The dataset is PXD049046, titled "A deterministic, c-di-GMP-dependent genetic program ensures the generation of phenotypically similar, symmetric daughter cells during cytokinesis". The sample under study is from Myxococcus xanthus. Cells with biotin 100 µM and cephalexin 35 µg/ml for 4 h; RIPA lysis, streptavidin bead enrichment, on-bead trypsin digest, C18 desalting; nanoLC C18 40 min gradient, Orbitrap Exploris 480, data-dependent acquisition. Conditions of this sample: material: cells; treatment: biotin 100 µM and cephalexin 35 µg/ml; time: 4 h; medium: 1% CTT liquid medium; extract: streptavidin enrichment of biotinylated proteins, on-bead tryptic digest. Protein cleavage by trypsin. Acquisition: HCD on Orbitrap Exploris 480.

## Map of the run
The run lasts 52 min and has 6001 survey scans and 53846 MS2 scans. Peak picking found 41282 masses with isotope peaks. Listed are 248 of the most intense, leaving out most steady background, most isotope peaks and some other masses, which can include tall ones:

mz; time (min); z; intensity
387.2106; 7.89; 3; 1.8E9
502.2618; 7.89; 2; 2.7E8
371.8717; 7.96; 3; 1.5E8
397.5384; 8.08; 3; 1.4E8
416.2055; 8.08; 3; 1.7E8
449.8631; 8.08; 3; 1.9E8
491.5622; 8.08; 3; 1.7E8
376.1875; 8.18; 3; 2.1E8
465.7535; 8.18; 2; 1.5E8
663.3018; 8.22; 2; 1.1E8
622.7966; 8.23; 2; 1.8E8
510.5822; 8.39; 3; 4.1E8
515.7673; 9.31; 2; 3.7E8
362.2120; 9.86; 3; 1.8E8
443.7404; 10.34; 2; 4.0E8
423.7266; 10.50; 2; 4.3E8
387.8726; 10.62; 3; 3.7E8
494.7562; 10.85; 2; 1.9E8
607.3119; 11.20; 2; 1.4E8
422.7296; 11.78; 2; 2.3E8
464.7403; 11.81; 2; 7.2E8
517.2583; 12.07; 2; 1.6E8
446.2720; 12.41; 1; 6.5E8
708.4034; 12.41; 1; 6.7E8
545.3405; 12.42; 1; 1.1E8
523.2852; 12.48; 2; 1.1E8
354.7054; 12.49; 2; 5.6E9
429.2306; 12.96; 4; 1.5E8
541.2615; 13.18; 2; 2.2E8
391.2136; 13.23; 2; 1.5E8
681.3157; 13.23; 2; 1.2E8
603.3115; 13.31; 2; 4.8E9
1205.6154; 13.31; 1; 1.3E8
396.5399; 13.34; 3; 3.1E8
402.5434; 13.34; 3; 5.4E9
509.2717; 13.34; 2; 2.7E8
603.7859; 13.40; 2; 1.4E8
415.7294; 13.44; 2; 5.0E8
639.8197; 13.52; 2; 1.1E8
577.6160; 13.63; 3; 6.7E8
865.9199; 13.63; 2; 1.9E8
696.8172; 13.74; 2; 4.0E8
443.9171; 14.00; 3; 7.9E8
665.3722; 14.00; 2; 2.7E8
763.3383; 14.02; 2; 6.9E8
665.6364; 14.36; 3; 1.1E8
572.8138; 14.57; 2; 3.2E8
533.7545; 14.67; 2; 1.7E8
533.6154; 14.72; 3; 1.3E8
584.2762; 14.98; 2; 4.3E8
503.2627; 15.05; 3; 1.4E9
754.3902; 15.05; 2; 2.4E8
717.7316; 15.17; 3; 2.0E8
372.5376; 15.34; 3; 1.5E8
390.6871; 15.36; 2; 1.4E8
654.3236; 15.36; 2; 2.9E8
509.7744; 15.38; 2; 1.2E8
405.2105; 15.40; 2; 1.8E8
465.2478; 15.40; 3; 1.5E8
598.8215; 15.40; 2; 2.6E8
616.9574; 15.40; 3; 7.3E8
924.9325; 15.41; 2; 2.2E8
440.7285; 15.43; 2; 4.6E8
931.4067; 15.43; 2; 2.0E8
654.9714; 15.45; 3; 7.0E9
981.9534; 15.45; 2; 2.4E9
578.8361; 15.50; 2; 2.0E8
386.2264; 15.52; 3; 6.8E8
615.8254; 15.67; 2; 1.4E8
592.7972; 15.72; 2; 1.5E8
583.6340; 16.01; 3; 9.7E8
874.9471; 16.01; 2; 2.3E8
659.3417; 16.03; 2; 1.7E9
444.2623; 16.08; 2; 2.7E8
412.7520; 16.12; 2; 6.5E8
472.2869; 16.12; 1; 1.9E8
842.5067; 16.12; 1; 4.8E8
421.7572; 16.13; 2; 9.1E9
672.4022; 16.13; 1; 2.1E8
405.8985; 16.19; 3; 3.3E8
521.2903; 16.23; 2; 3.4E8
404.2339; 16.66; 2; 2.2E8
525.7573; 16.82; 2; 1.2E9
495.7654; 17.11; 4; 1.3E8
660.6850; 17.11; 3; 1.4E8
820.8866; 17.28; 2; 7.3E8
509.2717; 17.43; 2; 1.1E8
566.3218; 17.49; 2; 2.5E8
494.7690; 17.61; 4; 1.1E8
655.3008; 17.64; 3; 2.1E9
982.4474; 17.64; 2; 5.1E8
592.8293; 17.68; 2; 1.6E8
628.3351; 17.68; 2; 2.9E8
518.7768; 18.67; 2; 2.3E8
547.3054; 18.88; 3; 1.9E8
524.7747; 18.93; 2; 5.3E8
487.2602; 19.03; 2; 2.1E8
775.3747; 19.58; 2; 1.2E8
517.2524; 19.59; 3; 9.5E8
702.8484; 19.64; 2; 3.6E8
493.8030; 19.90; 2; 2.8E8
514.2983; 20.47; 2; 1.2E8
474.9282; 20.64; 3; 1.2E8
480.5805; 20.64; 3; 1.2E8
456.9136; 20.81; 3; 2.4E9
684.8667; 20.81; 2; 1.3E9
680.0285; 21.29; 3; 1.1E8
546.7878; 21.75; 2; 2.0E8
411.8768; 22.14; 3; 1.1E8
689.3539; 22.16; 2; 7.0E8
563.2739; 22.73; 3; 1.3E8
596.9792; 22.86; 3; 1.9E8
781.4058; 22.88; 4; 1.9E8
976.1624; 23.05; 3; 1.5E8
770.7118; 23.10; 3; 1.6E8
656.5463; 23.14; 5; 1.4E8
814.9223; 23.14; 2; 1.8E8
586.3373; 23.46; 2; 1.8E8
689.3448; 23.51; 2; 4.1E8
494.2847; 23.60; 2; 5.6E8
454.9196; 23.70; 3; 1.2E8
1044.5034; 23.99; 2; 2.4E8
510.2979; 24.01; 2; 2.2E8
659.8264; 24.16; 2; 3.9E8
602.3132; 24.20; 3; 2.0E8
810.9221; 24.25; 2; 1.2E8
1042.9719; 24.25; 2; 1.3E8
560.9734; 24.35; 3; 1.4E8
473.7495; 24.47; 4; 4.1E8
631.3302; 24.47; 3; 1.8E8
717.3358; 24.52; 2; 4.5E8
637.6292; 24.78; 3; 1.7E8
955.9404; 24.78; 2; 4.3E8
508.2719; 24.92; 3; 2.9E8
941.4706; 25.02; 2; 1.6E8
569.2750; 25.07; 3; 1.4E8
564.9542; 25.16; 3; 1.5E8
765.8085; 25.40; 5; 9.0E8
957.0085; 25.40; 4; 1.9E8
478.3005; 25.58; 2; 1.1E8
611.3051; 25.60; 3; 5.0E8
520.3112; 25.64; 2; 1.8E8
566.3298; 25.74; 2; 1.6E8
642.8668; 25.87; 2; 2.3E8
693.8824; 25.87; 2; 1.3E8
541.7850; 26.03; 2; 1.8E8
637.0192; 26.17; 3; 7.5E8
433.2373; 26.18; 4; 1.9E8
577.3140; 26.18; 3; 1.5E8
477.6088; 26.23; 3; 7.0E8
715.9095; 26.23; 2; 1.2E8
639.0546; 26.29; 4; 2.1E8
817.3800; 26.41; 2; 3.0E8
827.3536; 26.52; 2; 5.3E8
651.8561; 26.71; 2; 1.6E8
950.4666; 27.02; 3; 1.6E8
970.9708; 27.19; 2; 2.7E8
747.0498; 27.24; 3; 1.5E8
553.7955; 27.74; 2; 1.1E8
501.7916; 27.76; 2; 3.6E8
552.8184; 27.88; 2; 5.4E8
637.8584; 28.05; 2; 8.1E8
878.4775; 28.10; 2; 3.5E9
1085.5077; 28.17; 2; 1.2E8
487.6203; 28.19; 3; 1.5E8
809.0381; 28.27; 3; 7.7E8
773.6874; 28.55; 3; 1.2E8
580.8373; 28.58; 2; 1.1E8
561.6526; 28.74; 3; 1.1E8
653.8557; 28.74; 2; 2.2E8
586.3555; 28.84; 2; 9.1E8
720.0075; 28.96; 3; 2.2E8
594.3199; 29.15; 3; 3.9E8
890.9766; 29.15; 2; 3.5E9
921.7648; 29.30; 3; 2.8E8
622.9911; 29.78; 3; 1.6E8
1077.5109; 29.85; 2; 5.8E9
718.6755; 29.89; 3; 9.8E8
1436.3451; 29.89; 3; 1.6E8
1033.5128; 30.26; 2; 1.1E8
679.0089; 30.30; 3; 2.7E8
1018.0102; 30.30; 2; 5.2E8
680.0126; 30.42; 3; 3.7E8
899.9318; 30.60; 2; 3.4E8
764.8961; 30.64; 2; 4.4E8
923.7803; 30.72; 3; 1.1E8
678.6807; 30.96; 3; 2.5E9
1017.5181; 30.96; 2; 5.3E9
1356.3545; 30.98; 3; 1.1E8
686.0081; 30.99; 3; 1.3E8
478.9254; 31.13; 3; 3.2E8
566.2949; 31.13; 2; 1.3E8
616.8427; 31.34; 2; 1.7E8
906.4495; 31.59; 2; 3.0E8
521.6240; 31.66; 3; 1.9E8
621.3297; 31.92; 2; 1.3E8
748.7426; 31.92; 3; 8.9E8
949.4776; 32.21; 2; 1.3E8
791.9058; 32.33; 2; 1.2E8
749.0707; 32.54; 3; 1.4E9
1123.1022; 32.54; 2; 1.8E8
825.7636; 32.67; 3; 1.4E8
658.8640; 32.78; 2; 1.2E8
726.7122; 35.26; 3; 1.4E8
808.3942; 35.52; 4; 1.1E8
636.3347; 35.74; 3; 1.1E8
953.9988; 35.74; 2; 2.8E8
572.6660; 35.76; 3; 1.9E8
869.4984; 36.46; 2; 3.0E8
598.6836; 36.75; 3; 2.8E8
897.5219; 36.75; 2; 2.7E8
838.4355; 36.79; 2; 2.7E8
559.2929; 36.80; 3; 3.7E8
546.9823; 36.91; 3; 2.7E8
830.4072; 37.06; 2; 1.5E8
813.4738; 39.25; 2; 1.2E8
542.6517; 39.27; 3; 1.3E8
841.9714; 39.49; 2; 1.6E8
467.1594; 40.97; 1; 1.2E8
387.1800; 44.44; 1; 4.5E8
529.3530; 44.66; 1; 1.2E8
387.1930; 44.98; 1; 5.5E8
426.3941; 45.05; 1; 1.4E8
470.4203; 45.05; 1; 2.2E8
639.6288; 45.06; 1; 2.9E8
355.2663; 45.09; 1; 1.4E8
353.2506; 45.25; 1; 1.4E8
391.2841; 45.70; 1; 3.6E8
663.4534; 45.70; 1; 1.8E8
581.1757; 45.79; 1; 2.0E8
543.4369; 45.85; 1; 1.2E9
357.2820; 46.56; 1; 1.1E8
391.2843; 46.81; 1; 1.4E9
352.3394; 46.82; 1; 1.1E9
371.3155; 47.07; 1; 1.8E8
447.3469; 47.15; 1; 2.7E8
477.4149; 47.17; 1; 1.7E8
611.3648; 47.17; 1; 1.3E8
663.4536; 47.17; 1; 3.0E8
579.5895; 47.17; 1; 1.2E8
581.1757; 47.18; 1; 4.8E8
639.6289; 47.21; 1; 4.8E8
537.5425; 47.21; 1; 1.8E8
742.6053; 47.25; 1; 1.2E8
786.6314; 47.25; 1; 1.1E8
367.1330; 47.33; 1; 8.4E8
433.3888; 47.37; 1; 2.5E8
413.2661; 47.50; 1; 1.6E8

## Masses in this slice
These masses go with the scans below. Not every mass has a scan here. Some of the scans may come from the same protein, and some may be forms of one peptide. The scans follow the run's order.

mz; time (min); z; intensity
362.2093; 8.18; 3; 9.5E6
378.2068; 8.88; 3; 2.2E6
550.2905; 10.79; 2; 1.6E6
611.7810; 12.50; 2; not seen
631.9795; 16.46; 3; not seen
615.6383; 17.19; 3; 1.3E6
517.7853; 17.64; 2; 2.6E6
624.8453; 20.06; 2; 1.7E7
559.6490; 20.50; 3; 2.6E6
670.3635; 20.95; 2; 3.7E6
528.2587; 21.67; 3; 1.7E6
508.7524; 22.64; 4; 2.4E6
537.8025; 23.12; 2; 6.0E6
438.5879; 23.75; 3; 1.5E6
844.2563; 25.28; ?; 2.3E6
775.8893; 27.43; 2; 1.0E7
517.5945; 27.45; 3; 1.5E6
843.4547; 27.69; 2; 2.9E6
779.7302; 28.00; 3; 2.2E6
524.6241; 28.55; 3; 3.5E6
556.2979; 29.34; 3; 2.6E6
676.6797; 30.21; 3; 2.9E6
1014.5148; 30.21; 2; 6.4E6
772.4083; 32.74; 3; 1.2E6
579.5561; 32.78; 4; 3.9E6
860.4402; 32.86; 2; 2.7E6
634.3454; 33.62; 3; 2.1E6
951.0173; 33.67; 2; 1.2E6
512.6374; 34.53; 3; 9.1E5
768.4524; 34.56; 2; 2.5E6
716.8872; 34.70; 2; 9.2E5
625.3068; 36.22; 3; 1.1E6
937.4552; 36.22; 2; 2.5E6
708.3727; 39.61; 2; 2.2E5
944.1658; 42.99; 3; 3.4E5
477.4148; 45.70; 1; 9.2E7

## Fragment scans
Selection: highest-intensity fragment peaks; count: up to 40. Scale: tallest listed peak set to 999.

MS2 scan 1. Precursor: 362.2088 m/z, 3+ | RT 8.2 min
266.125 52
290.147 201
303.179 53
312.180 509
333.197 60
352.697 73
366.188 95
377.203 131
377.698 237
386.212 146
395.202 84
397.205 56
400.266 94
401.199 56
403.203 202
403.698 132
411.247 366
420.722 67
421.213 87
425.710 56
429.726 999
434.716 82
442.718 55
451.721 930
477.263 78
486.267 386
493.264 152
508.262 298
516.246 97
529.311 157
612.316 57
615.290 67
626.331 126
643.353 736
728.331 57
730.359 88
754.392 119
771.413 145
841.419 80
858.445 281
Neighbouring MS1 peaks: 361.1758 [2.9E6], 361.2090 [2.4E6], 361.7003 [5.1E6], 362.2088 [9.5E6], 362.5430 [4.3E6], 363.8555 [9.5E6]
Interpreted peaks: y3 at 400.266, y4 at 529.311, y5 at 643.353, y6 at 771.413, y6^2 at 386.212, y7 at 858.445, y7^2 at 429.726, y8^2 at 486.267, y5-NH3 at 626.331, y6-NH3 at 754.392, y6-H2O^2 at 377.203, y6-NH3^2 at 377.698, y7-NH3 at 841.419, y7-H2O^2 at 420.722, y7-NH3^2 at 421.213, y8-H2O^2 at 477.263
Putative IDs:
1. IISQNERPK	99%
Source protein: Phosphate acyltransferase (plsX, A0A4Y6CLB4)

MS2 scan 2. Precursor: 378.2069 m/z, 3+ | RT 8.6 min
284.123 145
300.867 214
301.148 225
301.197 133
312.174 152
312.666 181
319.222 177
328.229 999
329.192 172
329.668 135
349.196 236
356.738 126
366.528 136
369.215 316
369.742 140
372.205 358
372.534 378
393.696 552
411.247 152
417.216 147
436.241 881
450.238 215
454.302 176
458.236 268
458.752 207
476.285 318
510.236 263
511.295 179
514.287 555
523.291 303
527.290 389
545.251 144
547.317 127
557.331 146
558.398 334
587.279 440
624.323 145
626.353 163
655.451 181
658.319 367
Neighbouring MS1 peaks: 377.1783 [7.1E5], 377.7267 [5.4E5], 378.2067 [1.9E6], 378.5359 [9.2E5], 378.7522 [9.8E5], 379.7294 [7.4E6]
Interpreted peaks: -
Putative IDs: no confident match

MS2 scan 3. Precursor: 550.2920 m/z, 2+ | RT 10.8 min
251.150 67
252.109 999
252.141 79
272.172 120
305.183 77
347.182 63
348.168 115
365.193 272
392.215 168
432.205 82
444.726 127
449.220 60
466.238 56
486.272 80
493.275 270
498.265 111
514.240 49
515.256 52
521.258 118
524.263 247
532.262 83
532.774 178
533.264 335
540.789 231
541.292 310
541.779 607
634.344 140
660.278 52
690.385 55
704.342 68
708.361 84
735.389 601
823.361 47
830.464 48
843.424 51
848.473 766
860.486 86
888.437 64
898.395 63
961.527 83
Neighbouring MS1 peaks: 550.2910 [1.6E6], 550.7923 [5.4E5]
Interpreted peaks: y3 at 305.183, y4 at 392.215, y5 at 521.258, y6 at 634.344, y7 at 735.389, y8 at 848.473, y9^2 at 493.275, b2 at 252.109, b3 at 365.193, b4 at 466.238, b6 at 708.361, y8-H2O at 830.464, b3-H2O at 347.182, b3-NH3 at 348.168, b4-NH3 at 449.220, precursor-H2O^2 at 541.292, precursor-NH3^2 at 541.779, internal HL at 251.150
Putative IDs:
1. NHLTIESTGK	99%
Source protein: Bactofilin BacN (bacN, Q1D3H0)

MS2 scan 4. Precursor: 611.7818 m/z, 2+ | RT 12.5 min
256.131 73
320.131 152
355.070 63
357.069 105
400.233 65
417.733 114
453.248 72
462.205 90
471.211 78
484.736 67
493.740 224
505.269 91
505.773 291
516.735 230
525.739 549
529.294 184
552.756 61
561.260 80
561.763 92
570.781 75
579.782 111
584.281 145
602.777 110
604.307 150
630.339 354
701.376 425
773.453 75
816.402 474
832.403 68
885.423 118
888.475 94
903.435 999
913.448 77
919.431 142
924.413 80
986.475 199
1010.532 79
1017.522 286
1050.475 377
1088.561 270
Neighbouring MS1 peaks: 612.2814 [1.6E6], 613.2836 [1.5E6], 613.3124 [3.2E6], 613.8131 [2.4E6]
Interpreted peaks: -
Putative IDs: not identified

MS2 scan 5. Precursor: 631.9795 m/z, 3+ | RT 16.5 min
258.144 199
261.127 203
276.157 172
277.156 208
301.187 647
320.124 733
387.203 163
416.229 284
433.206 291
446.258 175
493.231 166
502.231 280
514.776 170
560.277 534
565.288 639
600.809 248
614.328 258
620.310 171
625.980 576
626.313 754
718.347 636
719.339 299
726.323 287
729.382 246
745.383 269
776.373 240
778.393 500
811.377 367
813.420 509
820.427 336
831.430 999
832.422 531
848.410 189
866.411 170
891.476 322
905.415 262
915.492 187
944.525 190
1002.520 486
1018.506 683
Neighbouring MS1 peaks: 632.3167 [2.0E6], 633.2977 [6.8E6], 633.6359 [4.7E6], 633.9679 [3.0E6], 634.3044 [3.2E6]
Interpreted peaks: y8 at 778.393, y9 at 891.476, y10^2 at 514.776, y11^2 at 565.288, b8 at 866.411, b9^2 at 502.231, b9-H2O^2 at 493.231, precursor-H2O^3 at 625.980, precursor-NH3^3 at 626.313
Putative IDs:
1. EAHAENLTHLSEVSSAAK	60%
2. none of these	40%
Source protein: Glutamate--cysteine ligase (MXAN_5806, Q1D080), if the peptide is right
Looks chimeric with: GDFIINQSNQK (2+), giving b3 at 320.124, b4 at 433.206, y6 at 718.347, y7 at 831.430

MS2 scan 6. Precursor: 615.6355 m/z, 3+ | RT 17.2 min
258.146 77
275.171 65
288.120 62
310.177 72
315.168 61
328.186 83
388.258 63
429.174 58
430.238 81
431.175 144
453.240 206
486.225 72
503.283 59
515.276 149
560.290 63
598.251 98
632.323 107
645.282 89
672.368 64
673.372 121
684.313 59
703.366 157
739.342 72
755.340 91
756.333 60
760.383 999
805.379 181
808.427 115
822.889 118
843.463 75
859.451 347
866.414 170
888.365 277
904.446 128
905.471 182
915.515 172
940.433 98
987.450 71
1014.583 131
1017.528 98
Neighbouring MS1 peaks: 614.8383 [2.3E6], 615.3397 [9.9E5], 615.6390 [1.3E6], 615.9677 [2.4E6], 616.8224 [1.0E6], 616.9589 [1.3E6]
Interpreted peaks: -
Putative IDs: none found

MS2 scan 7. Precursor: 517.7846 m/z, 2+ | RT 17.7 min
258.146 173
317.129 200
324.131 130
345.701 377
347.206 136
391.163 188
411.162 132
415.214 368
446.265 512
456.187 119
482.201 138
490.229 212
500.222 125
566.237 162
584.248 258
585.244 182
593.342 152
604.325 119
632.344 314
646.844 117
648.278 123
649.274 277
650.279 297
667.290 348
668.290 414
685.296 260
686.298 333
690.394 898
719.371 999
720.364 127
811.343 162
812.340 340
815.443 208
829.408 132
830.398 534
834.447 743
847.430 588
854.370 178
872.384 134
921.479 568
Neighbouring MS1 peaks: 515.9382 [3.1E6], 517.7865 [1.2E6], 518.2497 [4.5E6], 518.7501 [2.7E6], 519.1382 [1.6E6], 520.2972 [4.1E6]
Interpreted peaks: y3 at 347.206, y5 at 593.342, y6 at 690.394, y6^2 at 345.701, y8 at 834.447, y9 at 921.479, b3 at 258.146
Putative IDs:
1. LSGSPFVTAR	99%
Source protein: Glutamate--cysteine ligase (MXAN_5806, Q1D080)

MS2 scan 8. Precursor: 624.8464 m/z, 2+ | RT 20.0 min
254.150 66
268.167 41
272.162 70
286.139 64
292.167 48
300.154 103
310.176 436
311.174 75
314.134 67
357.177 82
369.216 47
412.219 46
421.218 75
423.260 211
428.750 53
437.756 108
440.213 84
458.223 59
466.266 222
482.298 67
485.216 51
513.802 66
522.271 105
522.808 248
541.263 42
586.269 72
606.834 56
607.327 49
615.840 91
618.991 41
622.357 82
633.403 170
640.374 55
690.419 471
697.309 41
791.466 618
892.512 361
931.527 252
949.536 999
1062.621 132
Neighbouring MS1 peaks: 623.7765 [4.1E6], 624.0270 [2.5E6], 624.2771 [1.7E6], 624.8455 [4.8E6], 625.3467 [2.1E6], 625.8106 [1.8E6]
Interpreted peaks: y2 at 310.176, y3 at 423.260, y5 at 633.403, y6 at 690.419, y7 at 791.466, y8 at 892.512, y9 at 949.536, y10 at 1062.621, b3 at 300.154, b4 at 357.177, b5 at 458.223, y2-H2O at 292.167, y8-H2O^2 at 437.756, y9-H2O at 931.527, y9-H2O^2 at 466.266, y10-H2O^2 at 522.808, b5-H2O at 440.213, b6-H2O at 541.263, a3 at 272.162, precursor-H2O^2 at 615.840, internal GPI at 268.167, internal DLG at 286.139, internal TGPI at 369.216
Putative IDs:
1. ADLGTTGPIIYK	99%
Source protein: Uncharacterized protein (MXAN_4860, Q1D2V4)

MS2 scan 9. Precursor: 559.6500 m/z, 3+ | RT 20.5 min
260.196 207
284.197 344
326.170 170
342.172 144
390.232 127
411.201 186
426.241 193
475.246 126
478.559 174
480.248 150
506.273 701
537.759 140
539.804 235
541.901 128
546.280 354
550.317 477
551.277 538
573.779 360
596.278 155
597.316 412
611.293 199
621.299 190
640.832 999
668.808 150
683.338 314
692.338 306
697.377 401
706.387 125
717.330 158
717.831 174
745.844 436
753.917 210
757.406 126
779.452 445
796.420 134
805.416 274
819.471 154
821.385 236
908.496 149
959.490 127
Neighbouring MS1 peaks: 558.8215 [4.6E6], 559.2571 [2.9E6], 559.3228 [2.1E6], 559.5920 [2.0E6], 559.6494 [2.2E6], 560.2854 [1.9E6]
Interpreted peaks: y4 at 426.241, y7 at 779.452, y7^2 at 390.232, y8 at 908.496, y10^2 at 539.804, y11^2 at 597.316, y12^2 at 640.832, y13^2 at 697.377, y14^2 at 753.917, b3 at 284.197
Putative IDs:
1. VALLSN(deam)GIEPQKGPPR	99%
Source protein: Phosphate acyltransferase (plsX, A0A4Y6CLB4)

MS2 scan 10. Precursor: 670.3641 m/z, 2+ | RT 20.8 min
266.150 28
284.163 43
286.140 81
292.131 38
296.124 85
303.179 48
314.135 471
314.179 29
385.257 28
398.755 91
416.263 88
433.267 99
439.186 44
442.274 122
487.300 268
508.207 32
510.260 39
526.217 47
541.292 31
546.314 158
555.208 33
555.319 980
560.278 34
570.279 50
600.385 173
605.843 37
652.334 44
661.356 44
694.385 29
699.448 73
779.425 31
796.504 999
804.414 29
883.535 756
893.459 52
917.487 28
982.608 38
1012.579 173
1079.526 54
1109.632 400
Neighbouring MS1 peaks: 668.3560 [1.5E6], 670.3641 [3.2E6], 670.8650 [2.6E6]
Interpreted peaks: y2 at 303.179, y3 at 416.263, y4 at 487.300, y5 at 600.385, y6 at 699.448, y7 at 796.504, y7^2 at 398.755, y8 at 883.535, y8^2 at 442.274, y9 at 1012.579, y10 at 1109.632, y10^2 at 555.319, y11^2 at 605.843, y8-H2O^2 at 433.267, y10-H2O^2 at 546.314, b4-H2O at 439.186, b5-H2O at 526.217, precursor-H2O^2 at 661.356, internal SPV-H2O at 266.150, internal SPV at 284.163, internal PES-H2O at 296.124, internal PES at 314.135, internal PESPV at 510.260
Putative IDs:
1. ETPESPVIALQR	99%
Source protein: Glutamate--cysteine ligase (MXAN_5806, Q1D080)

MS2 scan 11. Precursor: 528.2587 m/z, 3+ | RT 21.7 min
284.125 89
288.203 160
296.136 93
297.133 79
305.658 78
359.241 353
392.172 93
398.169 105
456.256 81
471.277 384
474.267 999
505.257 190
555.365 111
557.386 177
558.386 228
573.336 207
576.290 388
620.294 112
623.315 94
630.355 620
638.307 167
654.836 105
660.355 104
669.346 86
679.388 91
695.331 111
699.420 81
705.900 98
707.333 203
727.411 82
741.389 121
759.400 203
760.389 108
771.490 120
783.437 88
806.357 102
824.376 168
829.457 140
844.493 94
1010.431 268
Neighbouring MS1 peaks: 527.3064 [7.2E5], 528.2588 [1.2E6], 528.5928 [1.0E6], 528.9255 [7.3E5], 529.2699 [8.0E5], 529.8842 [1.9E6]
Interpreted peaks: y2 at 288.203, y3 at 359.241, y4 at 474.267, y5 at 573.336, y6 at 630.355, y7 at 759.400, b6 at 638.307, b7 at 695.331, b8 at 824.376, b10 at 1010.431, y4-H2O at 456.256, y7-H2O at 741.389, b6-H2O at 620.294, b8-H2O at 806.357, internal GHT at 296.136
Putative IDs:
1. GWGHTVGEEGVDALR	99%
Source protein: Transporter (MXAN_6976, Q1CWY2)

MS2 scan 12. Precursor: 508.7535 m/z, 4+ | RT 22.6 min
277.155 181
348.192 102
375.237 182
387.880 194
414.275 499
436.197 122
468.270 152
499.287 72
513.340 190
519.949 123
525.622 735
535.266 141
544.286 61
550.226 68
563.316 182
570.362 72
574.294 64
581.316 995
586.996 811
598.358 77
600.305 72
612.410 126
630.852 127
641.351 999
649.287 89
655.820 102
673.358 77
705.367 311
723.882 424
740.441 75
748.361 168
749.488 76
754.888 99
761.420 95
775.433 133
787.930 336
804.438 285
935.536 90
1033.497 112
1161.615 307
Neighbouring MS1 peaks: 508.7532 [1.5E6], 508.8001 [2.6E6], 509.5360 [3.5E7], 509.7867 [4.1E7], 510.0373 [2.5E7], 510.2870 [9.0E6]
Interpreted peaks: -
Putative IDs:
1. DTWLQLHYTDHSKPYK	60%
2. none of these	40%
Source protein: Uncharacterized protein (MXAN_2098, Q1DAJ7), if the peptide is right
Looks chimeric with: LYAIKGEVPEGEHVVPLGK (4+), giving b2 at 277.155, b3 at 348.192, y5 at 513.340, y6 at 612.410, b7 at 775.433, y9 at 935.536

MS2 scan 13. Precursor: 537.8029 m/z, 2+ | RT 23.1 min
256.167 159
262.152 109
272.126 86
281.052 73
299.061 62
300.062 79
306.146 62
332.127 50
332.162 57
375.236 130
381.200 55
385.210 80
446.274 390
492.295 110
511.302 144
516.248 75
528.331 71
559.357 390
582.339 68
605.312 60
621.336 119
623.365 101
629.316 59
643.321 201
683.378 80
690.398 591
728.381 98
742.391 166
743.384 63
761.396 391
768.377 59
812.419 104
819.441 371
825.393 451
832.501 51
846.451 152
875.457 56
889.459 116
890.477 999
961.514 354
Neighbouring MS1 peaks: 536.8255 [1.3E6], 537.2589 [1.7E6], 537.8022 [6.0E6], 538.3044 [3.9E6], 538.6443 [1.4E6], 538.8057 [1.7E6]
Interpreted peaks: y2 at 262.152, y3 at 375.236, y4 at 446.274, y5 at 559.357, y6 at 690.398, y7 at 819.441, y8 at 890.477, y9 at 961.514, b3 at 256.167, b4 at 385.210, b5 at 516.248, internal AAE at 272.126, internal AEM at 332.127
Putative IDs:
1. LAAEMLAISR	99%
Source protein: Glutamate--cysteine ligase (MXAN_5806, Q1D080)
Looks chimeric with: TFGM(ox)EGLFR (2+), giving b3 at 306.146, y4 at 492.295, y5 at 621.336, y6 at 768.377, y7 at 825.393

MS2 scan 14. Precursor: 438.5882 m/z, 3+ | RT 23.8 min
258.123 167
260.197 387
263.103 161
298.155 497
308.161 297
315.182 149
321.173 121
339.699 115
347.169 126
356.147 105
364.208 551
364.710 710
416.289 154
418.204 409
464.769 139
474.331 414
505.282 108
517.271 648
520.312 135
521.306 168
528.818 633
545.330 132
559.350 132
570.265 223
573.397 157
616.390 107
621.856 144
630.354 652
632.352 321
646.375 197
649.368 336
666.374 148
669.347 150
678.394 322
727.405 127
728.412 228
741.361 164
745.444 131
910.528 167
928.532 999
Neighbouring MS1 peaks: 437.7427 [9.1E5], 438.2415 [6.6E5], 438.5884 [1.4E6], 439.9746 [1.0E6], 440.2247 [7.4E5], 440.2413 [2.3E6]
Interpreted peaks: y2 at 260.197, y4 at 474.331, y5 at 573.397, y8 at 928.532, y8^2 at 464.769, y9^2 at 528.818, y10^2 at 621.856, b2 at 258.123, b6 at 741.361, y8-H2O at 910.528, y9-NH3^2 at 520.312, internal PEE at 356.147, internal PEEVTL at 669.347
Putative IDs:
1. AWKPEEVTLLK	99%
Source protein: Diguanylate cyclase (BHS09_05985, A0AAE6KQY5)

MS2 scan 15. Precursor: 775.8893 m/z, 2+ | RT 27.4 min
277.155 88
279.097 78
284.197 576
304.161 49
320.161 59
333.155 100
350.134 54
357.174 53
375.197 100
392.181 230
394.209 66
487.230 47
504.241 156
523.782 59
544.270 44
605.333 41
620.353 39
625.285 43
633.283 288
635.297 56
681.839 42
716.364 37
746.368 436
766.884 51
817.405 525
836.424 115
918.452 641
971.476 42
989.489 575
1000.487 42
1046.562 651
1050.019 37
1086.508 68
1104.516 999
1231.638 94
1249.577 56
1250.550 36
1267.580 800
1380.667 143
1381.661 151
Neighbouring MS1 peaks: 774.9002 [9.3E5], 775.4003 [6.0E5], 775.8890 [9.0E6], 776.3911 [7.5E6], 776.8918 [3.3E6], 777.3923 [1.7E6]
Interpreted peaks: y2 at 304.161, y3 at 375.197, y4 at 504.241, y5 at 633.283, y6 at 746.368, y7 at 817.405, y8 at 918.452, y9 at 989.489, y10 at 1104.516, y11 at 1267.580, y12 at 1380.667, b3 at 284.197, y9-H2O at 971.476, y10-H2O at 1086.508, y11-H2O at 1249.577, y11-NH3 at 1250.550, y11-H2O^2 at 625.285, b7-H2O at 716.364, precursor-H2O^2 at 766.884, internal LY at 277.155, internal YD at 279.097, internal YDA at 350.134, internal LYD at 392.181, y12 iso1 at 1381.661
Putative IDs:
1. GILYDATALEEAER	99%
Source protein: Glutamate--cysteine ligase (MXAN_5806, Q1D080)

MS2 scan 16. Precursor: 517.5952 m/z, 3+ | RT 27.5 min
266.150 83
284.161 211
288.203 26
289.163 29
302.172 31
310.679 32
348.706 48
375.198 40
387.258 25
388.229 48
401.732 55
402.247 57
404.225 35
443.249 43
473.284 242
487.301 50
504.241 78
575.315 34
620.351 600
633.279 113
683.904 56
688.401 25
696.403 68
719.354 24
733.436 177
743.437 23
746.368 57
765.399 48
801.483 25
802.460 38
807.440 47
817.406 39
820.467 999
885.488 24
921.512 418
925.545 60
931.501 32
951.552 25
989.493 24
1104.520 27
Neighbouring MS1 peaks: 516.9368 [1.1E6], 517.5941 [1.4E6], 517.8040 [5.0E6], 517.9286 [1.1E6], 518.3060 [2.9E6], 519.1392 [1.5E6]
Same neutral mass as scan 15, at another charge and at about the same time. Recurring here: scan 15's y3, y4, y5, y6, y7, y9 and y10.
Interpreted peaks: y3 at 375.198, y4 at 504.241, y5 at 633.279, y6 at 746.368, y7 at 817.406, y9 at 989.493, y10 at 1104.520
Putative IDs:
1. GILYDATALEEAER	90%
Source protein: Glutamate--cysteine ligase (MXAN_5806, Q1D080)
Looks chimeric with: ITSLFANLR (2+), giving y2 at 288.203, b3 at 302.172, y3 at 402.247, y4 at 473.284, y5 at 620.351, y6 at 733.436, y7 at 820.467, y8 at 921.512

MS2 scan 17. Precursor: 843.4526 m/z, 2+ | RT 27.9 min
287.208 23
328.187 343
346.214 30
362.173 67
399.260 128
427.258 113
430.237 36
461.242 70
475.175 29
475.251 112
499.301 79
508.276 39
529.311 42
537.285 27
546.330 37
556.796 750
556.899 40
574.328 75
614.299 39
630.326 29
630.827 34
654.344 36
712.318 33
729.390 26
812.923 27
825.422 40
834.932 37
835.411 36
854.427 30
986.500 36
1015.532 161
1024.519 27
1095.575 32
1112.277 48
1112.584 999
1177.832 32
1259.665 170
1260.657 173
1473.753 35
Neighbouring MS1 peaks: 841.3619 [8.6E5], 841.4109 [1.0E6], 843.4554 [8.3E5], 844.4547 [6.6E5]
Interpreted peaks: y4 at 499.301, y8 at 1015.532, y8^2 at 508.276, y9 at 1112.584, y9^2 at 556.796, y10 at 1259.665, y10^2 at 630.326, y12 at 1473.753, b3 at 328.187, b4 at 427.258, b5 at 574.328, y9-NH3 at 1095.575, a4 at 399.260, a5 at 546.330, precursor-NH3^2 at 834.932, internal DVF at 362.173, internal PPYQQ at 614.299, y10^2 iso1 at 630.827
Putative IDs:
1. VLDVFPPYQQPQVR	90%
Source protein: PilT (pilT, Q6LE25)

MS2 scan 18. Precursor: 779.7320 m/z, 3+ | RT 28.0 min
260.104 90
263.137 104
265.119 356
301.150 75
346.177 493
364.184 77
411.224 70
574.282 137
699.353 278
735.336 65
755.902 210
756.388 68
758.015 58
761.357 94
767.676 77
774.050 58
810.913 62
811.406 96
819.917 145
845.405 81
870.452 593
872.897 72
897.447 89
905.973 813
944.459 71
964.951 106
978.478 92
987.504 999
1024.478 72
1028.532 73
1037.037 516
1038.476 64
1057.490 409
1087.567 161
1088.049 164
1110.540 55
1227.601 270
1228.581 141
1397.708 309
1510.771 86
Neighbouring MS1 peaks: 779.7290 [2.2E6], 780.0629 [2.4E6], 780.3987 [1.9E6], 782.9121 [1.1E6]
Interpreted peaks: y3 at 411.224, y4 at 574.282, y6 at 845.405, y8 at 1057.490, y10 at 1227.601, y12 at 1397.708, y12^2 at 699.353, y13 at 1510.771, y13^2 at 755.902, y14^2 at 819.917, y15^2 at 870.452, y16^2 at 905.973, y17^2 at 987.504, y18^2 at 1037.037, y19^2 at 1087.567, b2 at 265.119, b3 at 364.184, y14-H2O^2 at 810.913, y14-NH3^2 at 811.406, y16-NH3^2 at 897.447, y17-H2O^2 at 978.478, y18-NH3^2 at 1028.532, b3-H2O at 346.177, precursor-NH3^3 at 774.050, internal VY at 263.137, internal ATQ at 301.150
Putative IDs:
1. YTVYATQLGLGLPDRDYYTK	99%
Source protein: Peptidase, M13 (Neprilysin) family (MXAN_3160, Q1D7L0)

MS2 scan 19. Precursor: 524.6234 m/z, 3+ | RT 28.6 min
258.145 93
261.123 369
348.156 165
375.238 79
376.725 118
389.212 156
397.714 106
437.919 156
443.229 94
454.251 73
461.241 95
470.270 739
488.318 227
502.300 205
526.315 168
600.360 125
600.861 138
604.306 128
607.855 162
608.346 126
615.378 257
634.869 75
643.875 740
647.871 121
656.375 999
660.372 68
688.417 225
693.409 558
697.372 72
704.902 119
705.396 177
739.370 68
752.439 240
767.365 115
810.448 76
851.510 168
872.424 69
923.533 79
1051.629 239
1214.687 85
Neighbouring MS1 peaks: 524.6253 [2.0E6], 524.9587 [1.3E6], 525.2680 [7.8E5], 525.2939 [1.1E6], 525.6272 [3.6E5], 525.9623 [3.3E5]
Interpreted peaks: y3 at 389.212, y4 at 502.300, y5 at 615.378, y6 at 752.439, y6^2 at 376.725, y7 at 851.510, y9 at 1051.629, y9^2 at 526.315, y10 at 1214.687, y10^2 at 607.855, y11^2 at 656.375, y11^3 at 437.919, y12^2 at 704.902, y12^3 at 470.270, b2 at 261.123, y2-NH3 at 258.145, y11-NH3^2 at 647.871, internal PYS at 348.156, internal PYSL at 461.241
Putative IDs:
1. YPPYSLVHLINQK	99%
Source protein: Uncharacterized protein (MXAN_2098, Q1DAJ7)

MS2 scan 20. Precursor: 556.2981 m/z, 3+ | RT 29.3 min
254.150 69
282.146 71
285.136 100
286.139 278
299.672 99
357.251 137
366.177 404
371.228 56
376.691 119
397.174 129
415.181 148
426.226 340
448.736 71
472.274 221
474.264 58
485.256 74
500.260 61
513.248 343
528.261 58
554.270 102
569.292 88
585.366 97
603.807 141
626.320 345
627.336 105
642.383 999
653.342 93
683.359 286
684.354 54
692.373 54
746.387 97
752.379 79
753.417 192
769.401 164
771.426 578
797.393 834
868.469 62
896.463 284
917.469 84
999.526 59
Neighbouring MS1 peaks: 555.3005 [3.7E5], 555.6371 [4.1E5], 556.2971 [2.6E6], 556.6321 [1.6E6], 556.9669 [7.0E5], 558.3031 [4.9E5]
Interpreted peaks: y3 at 357.251, y4 at 472.274, y5 at 585.366, y6 at 642.383, y7 at 771.426, b3 at 366.177, b4 at 513.248, b5 at 626.320, b6 at 683.359, b7 at 797.393, b8 at 896.463, b8^2 at 448.736, y7-H2O at 753.417, b14-NH3^2 at 752.379, a7 at 769.401, a8 at 868.469, internal HF at 285.136, internal VEG at 286.139, internal EGID at 415.181
Putative IDs:
1. DIHFIGNVEGIDIPK	99%
Source protein: Phosphate acyltransferase (plsX, A0A4Y6CLB4)

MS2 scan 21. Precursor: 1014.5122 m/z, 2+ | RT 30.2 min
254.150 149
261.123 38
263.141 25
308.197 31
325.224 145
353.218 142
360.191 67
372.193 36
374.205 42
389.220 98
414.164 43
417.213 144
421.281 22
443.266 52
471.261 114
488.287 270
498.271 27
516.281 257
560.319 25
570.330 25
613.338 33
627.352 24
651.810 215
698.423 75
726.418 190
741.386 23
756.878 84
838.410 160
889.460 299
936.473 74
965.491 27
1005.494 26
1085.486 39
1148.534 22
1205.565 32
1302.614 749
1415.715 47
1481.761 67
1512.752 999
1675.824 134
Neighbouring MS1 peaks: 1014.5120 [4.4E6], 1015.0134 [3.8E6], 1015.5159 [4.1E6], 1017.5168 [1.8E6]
Interpreted peaks: y5 at 560.319, y8 at 889.460, y11 at 1148.534, y12 at 1205.565, y13 at 1302.614, y13^2 at 651.810, y15 at 1512.752, y15^2 at 756.878, y16 at 1675.824, y16^2 at 838.410, y18^2 at 936.473, b3 at 254.150, b4 at 353.218, b5 at 516.281, b6 at 613.338, b7 at 726.418, b5-H2O at 498.271, a4 at 325.224, a5 at 488.287, a7 at 698.423, internal YP at 261.123, internal VY at 263.141, internal PLP at 308.197, internal PVY at 360.191, internal YPL at 374.205, internal PGGSD at 414.164, internal GPVY at 417.213, internal YPLP at 471.261, internal PVYPL at 570.330
Putative IDs:
1. VGPVYPLPGGSDPTMGWVAK	99%
Source protein: Uncharacterized protein (MXAN_2098, Q1DAJ7)

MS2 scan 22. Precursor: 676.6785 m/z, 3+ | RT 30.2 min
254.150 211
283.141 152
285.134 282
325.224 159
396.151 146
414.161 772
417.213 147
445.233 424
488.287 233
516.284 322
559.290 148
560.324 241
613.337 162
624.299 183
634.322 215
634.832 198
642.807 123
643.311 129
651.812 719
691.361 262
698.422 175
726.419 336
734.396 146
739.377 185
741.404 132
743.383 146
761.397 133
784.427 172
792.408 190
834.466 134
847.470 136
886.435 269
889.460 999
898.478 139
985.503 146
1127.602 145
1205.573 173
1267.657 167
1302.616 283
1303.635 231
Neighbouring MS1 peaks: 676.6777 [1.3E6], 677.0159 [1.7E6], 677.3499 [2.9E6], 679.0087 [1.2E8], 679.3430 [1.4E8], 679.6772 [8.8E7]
Same neutral mass as scan 21, in a different charge state and at about the same time. Shared peaks include that scan's b5, b6, b7, y5, y8, y12, y13 and y13^2.
Interpreted peaks: y5 at 560.324, y6 at 691.361, y7 at 792.408, y8 at 889.460, y8^2 at 445.233, y12 at 1205.573, y13 at 1302.616, y13^2 at 651.812, b3 at 254.150, b5 at 516.284, b6 at 613.337, b7 at 726.419, y13-H2O^2 at 642.807, a5 at 488.287, a7 at 698.422, internal PGGSD at 414.161, internal GPVY at 417.213, y13-H2O^2 iso1 at 643.311
Putative IDs:
1. VGPVYPLPGGSDPTMGWVAK	90%
Source protein: Uncharacterized protein (MXAN_2098, Q1DAJ7)

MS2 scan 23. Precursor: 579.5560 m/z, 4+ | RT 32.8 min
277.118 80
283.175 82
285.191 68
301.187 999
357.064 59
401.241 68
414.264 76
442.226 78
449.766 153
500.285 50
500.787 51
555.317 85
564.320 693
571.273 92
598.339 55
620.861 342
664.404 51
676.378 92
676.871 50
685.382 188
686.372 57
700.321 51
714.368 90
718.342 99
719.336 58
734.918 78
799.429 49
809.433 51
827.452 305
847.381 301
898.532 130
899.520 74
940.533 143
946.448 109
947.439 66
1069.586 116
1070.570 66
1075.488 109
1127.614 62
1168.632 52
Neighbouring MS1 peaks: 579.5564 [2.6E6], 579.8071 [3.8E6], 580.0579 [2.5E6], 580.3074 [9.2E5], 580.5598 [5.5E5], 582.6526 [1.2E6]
Interpreted peaks: y3 at 301.187, y4 at 414.264, y6 at 664.404, y7^2 at 401.241, y8 at 898.532, y8^2 at 449.766, y9^2 at 500.285, y11 at 1127.614, y11^2 at 564.320, y12^2 at 620.861, y13^2 at 685.382, y14^2 at 734.918, y15^2 at 799.429, b5 at 442.226, b6 at 571.273, b7 at 718.342, b8 at 847.381, b9 at 946.448, b10 at 1075.488, y3-H2O at 283.175, y11-H2O^2 at 555.317, y13-H2O^2 at 676.378, y13-NH3^2 at 676.871, b7-H2O at 700.321, internal EF at 277.118, y9^2 iso1 at 500.787
Putative IDs:
1. AGALEEFEVEIGATPHHIIPGK	99%
Source protein: Uncharacterized protein (MXAN_2098, Q1DAJ7)

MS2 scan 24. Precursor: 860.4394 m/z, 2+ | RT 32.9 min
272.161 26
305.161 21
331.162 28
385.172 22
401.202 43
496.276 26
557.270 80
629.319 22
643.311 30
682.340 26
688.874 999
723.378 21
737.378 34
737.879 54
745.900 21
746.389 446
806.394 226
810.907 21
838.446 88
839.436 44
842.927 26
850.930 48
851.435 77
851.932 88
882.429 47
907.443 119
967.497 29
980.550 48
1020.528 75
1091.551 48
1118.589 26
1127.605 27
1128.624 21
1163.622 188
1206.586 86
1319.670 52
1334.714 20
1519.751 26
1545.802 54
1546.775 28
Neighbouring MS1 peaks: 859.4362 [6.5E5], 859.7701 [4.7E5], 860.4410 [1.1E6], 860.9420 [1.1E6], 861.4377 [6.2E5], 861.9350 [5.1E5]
Interpreted peaks: y7 at 806.394, y8 at 907.443, y9 at 1020.528, y10 at 1091.551, y11 at 1206.586, y12 at 1319.670, y14 at 1519.751, b3 at 272.161, b4 at 401.202, b6 at 629.319, b5-H2O at 496.276, b7-H2O at 682.340, precursor-H2O^2 at 851.435, precursor-NH3^2 at 851.932
Putative IDs:
1. TVAELDALTPGFSWGR	99%
Source protein: Peptidase, M13 (Neprilysin) family (MXAN_3160, Q1D7L0)

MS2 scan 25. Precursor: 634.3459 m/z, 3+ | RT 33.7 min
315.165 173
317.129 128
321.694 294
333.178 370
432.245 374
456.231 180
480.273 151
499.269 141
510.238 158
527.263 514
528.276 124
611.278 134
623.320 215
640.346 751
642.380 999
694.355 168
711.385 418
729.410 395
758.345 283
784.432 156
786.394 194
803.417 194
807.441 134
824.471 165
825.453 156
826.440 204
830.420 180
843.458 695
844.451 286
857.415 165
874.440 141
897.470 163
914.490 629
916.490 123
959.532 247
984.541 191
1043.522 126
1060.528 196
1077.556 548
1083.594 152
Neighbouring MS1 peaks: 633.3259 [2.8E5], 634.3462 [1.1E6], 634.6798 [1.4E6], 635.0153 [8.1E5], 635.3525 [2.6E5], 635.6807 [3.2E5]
Interpreted peaks: y3 at 333.178, y4 at 432.245, y6 at 642.380, y6^2 at 321.694, y7 at 729.410, y8 at 843.458, y9 at 914.490, y10 at 1077.556, b6 at 640.346, b7 at 711.385, b8 at 824.471, y3-H2O at 315.165, y8-H2O at 825.453, y8-NH3 at 826.440, y9-NH3 at 897.470, y10-NH3 at 1060.528, b6-NH3 at 623.320, b7-NH3 at 694.355, b8-NH3 at 807.441, internal MNA at 317.129, internal PLMNA at 527.263
Putative IDs:
1. LAPLMNALYANSPIVEGK	99%
Source protein: Glutamate--cysteine ligase (MXAN_5806, Q1D080)

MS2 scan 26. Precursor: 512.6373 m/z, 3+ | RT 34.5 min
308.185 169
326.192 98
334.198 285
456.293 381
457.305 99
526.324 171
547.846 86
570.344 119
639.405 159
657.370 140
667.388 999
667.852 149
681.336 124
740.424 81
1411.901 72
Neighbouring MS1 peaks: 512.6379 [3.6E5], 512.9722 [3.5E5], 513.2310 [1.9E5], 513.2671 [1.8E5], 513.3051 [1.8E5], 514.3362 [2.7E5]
Interpreted peaks: y4 at 456.293, y6 at 667.388, y6^2 at 334.198, b6 at 639.405
Putative IDs:
1. ILALEVMVPNPAIR	90%
Source protein: PilT (pilT, Q6LE25)

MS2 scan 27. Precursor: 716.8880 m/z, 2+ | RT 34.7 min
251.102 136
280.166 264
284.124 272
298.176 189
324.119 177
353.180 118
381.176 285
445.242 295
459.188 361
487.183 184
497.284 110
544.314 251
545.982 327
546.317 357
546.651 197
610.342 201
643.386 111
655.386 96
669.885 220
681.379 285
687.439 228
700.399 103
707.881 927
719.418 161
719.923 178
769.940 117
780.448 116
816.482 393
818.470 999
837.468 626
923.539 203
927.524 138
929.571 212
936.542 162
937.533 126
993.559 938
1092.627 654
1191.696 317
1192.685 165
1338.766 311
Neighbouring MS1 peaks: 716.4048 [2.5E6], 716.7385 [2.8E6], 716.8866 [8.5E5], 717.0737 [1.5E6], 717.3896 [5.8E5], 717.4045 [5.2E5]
Interpreted peaks: y7 at 687.439, y8 at 816.482, y9 at 929.571, y10 at 1092.627, b3-NH3 at 324.119, b4-NH3 at 487.183, precursor-H2O^2 at 707.881
Putative IDs:
1. QPDYLESLGGLLK	90%
Source protein: Peptidase, M13 (Neprilysin) family (MXAN_3160, Q1D7L0)
Looks chimeric with: ETAPLPTVFVVGVGVAHQGLR (3+), giving y5 at 610.342, y6 at 681.379, y7 at 780.448, y8 at 837.468, y9 at 936.542, y10 at 993.559, y12 at 1191.696, y13 at 1338.766

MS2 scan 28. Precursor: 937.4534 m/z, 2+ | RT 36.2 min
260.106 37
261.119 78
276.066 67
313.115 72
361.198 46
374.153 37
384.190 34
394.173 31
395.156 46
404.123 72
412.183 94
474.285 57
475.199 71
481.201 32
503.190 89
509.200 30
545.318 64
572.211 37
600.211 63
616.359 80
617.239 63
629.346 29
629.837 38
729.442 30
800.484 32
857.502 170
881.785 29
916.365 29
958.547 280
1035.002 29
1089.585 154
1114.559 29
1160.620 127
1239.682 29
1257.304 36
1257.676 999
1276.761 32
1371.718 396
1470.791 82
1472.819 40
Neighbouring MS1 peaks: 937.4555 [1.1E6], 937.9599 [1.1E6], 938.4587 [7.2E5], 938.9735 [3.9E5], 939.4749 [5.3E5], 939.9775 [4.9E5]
Interpreted peaks: y2 at 361.198, y3 at 474.285, y4 at 545.318, y5 at 616.359, y6 at 729.442, y7 at 800.484, y8 at 857.502, y9 at 958.547, y10 at 1089.585, y11 at 1160.620, y12 at 1257.676, y12^2 at 629.346, y13 at 1371.718, y14 at 1470.791, b4 at 404.123, b5 at 503.190, b6 at 617.239, b9 at 916.365, y12-H2O at 1239.682, b6-NH3 at 600.211, a5 at 475.199, internal C(cam)V at 260.106, internal DC(cam) at 276.066
Putative IDs:
1. GADC(cam)VNPAMTGALAALWR	99%
Source protein: Glutamate--cysteine ligase (MXAN_5806, Q1D080)

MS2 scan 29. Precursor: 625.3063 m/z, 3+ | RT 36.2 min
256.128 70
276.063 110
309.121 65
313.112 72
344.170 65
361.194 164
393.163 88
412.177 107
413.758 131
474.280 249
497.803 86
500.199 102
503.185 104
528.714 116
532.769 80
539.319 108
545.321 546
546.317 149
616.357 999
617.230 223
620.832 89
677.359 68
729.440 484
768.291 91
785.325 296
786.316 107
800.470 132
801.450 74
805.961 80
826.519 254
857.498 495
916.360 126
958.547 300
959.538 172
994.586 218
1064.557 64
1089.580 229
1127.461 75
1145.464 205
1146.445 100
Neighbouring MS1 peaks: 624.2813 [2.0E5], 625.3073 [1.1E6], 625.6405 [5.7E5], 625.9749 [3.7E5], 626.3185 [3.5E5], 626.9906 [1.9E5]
The same neutral mass as scan 28, in a different charge state and at about the same time. Shared peaks include that scan's y3, y4, y5, y6, y7, y8, y9 and y10.
Interpreted peaks: y2 at 361.194, y3 at 474.280, y4 at 545.321, y5 at 616.357, y6 at 729.440, y7 at 800.470, y8 at 857.498, y9 at 958.547, y10 at 1089.580, b5 at 503.185, b6 at 617.230, b8 at 785.325, b9 at 916.360, b12 at 1145.464, y2-NH3 at 344.170, y12-NH3^2 at 620.832, y13-H2O^2 at 677.359, b8-NH3 at 768.291, b12-H2O at 1127.461, internal DC(cam) at 276.063
Putative IDs:
1. GADC(cam)VNPAMTGALAALWR	99%
Source protein: Glutamate--cysteine ligase (MXAN_5806, Q1D080)

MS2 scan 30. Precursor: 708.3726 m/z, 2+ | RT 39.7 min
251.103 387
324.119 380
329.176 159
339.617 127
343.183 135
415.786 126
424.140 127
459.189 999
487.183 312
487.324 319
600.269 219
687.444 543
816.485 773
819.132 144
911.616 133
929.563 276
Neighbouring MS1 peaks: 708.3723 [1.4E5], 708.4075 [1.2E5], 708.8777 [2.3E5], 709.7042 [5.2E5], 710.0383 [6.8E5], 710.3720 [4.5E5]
Against scan 27, this peptide measures about 17.03 Da lighter. Recurring here: that scan's y7, y8 and y9.
Interpreted peaks: y5 at 487.324, y7 at 687.444, y8 at 816.485, y9 at 929.563, b3 at 324.119, b4 at 487.183, b5 at 600.269, a4 at 459.189
Putative IDs:
1. (pyro)-QPDYLESLGGLLK	90%
Source protein: Peptidase, M13 (Neprilysin) family (MXAN_3160, Q1D7L0)

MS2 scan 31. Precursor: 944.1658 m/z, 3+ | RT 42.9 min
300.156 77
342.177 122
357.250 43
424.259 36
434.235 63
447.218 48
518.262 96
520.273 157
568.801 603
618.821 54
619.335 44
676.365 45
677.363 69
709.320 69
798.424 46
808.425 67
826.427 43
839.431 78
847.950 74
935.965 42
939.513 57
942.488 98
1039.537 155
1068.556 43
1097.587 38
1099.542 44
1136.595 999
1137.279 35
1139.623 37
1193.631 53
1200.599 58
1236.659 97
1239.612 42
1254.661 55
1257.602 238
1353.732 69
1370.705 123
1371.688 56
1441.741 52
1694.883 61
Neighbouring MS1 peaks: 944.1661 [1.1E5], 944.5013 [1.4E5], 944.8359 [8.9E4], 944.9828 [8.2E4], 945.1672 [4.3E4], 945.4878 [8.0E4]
Interpreted peaks: y3 at 357.250, y10 at 942.488, y11 at 1039.537, y11^2 at 520.273, y12 at 1136.595, y12^2 at 568.801, b3 at 300.156, b8 at 826.427, b9 at 939.513, b10 at 1068.556, b12 at 1254.661, b13 at 1353.732, b16 at 1694.883, b8-H2O at 808.425, b12-H2O at 1236.659, internal VQN at 342.177
Putative IDs:
1. EGIGIQDILESVVQNVPPPSGSADAPLK	90%
Source protein: Elongation factor 4 (lepA, Q1D6M1)

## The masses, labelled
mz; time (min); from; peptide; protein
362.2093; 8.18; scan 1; IISQNERPK; plsX
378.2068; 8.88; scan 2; not assigned; -
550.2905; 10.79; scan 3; NHLTIESTGK; bacN
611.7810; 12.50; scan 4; not assigned; -
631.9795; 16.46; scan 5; EAHAENLTHLSEVSSAAK (uncertain); Glutamate--cysteine ligase (Q1D080), if the peptide is right
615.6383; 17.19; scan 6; not assigned; -
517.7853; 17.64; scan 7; LSGSPFVTAR; Glutamate--cysteine ligase (Q1D080)
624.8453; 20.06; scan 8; ADLGTTGPIIYK; Uncharacterized protein (Q1D2V4)
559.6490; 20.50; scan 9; VALLSN(deam)GIEPQKGPPR; plsX
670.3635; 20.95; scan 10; ETPESPVIALQR; Glutamate--cysteine ligase (Q1D080)
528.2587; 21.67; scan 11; GWGHTVGEEGVDALR; Transporter (Q1CWY2)
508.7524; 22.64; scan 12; DTWLQLHYTDHSKPYK (uncertain); Uncharacterized protein (Q1DAJ7), if the peptide is right
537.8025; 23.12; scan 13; LAAEMLAISR; Glutamate--cysteine ligase (Q1D080)
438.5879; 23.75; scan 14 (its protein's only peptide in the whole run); AWKPEEVTLLK; Diguanylate cyclase (A0AAE6KQY5) (rests on one peptide)
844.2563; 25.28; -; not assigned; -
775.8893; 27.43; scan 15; GILYDATALEEAER; Glutamate--cysteine ligase (Q1D080)
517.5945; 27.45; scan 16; GILYDATALEEAER; Glutamate--cysteine ligase (Q1D080)
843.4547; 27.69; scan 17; VLDVFPPYQQPQVR; pilT
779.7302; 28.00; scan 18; YTVYATQLGLGLPDRDYYTK; Peptidase, M13 (Neprilysin) family (Q1D7L0)
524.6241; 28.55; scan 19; YPPYSLVHLINQK; Uncharacterized protein (Q1DAJ7)
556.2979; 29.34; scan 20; DIHFIGNVEGIDIPK; plsX
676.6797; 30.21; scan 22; VGPVYPLPGGSDPTMGWVAK; Uncharacterized protein (Q1DAJ7)
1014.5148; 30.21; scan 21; VGPVYPLPGGSDPTMGWVAK; Uncharacterized protein (Q1DAJ7)
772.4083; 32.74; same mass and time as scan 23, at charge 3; AGALEEFEVEIGATPHHIIPGK; Uncharacterized protein (Q1DAJ7)
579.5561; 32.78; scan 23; AGALEEFEVEIGATPHHIIPGK; Uncharacterized protein (Q1DAJ7)
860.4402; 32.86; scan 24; TVAELDALTPGFSWGR; Peptidase, M13 (Neprilysin) family (Q1D7L0)
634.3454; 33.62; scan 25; LAPLMNALYANSPIVEGK; Glutamate--cysteine ligase (Q1D080)
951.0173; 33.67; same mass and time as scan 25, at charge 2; LAPLMNALYANSPIVEGK; Glutamate--cysteine ligase (Q1D080)
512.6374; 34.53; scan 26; ILALEVMVPNPAIR; pilT
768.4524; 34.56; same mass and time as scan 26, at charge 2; ILALEVMVPNPAIR; pilT
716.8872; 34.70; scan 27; QPDYLESLGGLLK; Peptidase, M13 (Neprilysin) family (Q1D7L0)
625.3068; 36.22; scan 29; GADC(cam)VNPAMTGALAALWR; Glutamate--cysteine ligase (Q1D080)
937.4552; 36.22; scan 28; GADC(cam)VNPAMTGALAALWR; Glutamate--cysteine ligase (Q1D080)
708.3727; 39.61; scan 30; (pyro)-QPDYLESLGGLLK; Peptidase, M13 (Neprilysin) family (Q1D7L0)
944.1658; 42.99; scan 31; EGIGIQDILESVVQNVPPPSGSADAPLK; lepA
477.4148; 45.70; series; probably a PEG-type polymer or detergent, in a series with steps of C2H4O; -

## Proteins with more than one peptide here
- Scans 1, 9 and 20: 3 peptides of Phosphate acyltransferase (plsX, A0A4Y6CLB4). These scans cover residues 181-205 and 218-232 of its 345 residues.
- Scans 7, 10, 13, 15, 16, 25, 28 and 29: 6 peptides of Glutamate--cysteine ligase (MXAN_5806, Q1D080). These scans cover residues 77-88, 103-112, 204-221, 321-352 and 386-395 of its 445 residues. Scan 5 may belong here too.
- Scans 17 and 26: 2 peptides of PilT (pilT, Q6LE25). These scans cover residues 241-254 and 279-292 of its 372 residues.
- Scans 18, 24, 27 and 30: 3 peptides of Peptidase, M13 (Neprilysin) family (MXAN_3160, Q1D7L0). These scans cover residues 197-216, 279-294 and 311-323 of its 703 residues.
- Scans 19, 21, 22 and 23: 3 peptides of Uncharacterized protein (MXAN_2098, Q1DAJ7). These scans cover residues 65-106 and 241-253 of its 302 residues. Scan 12 may belong here too.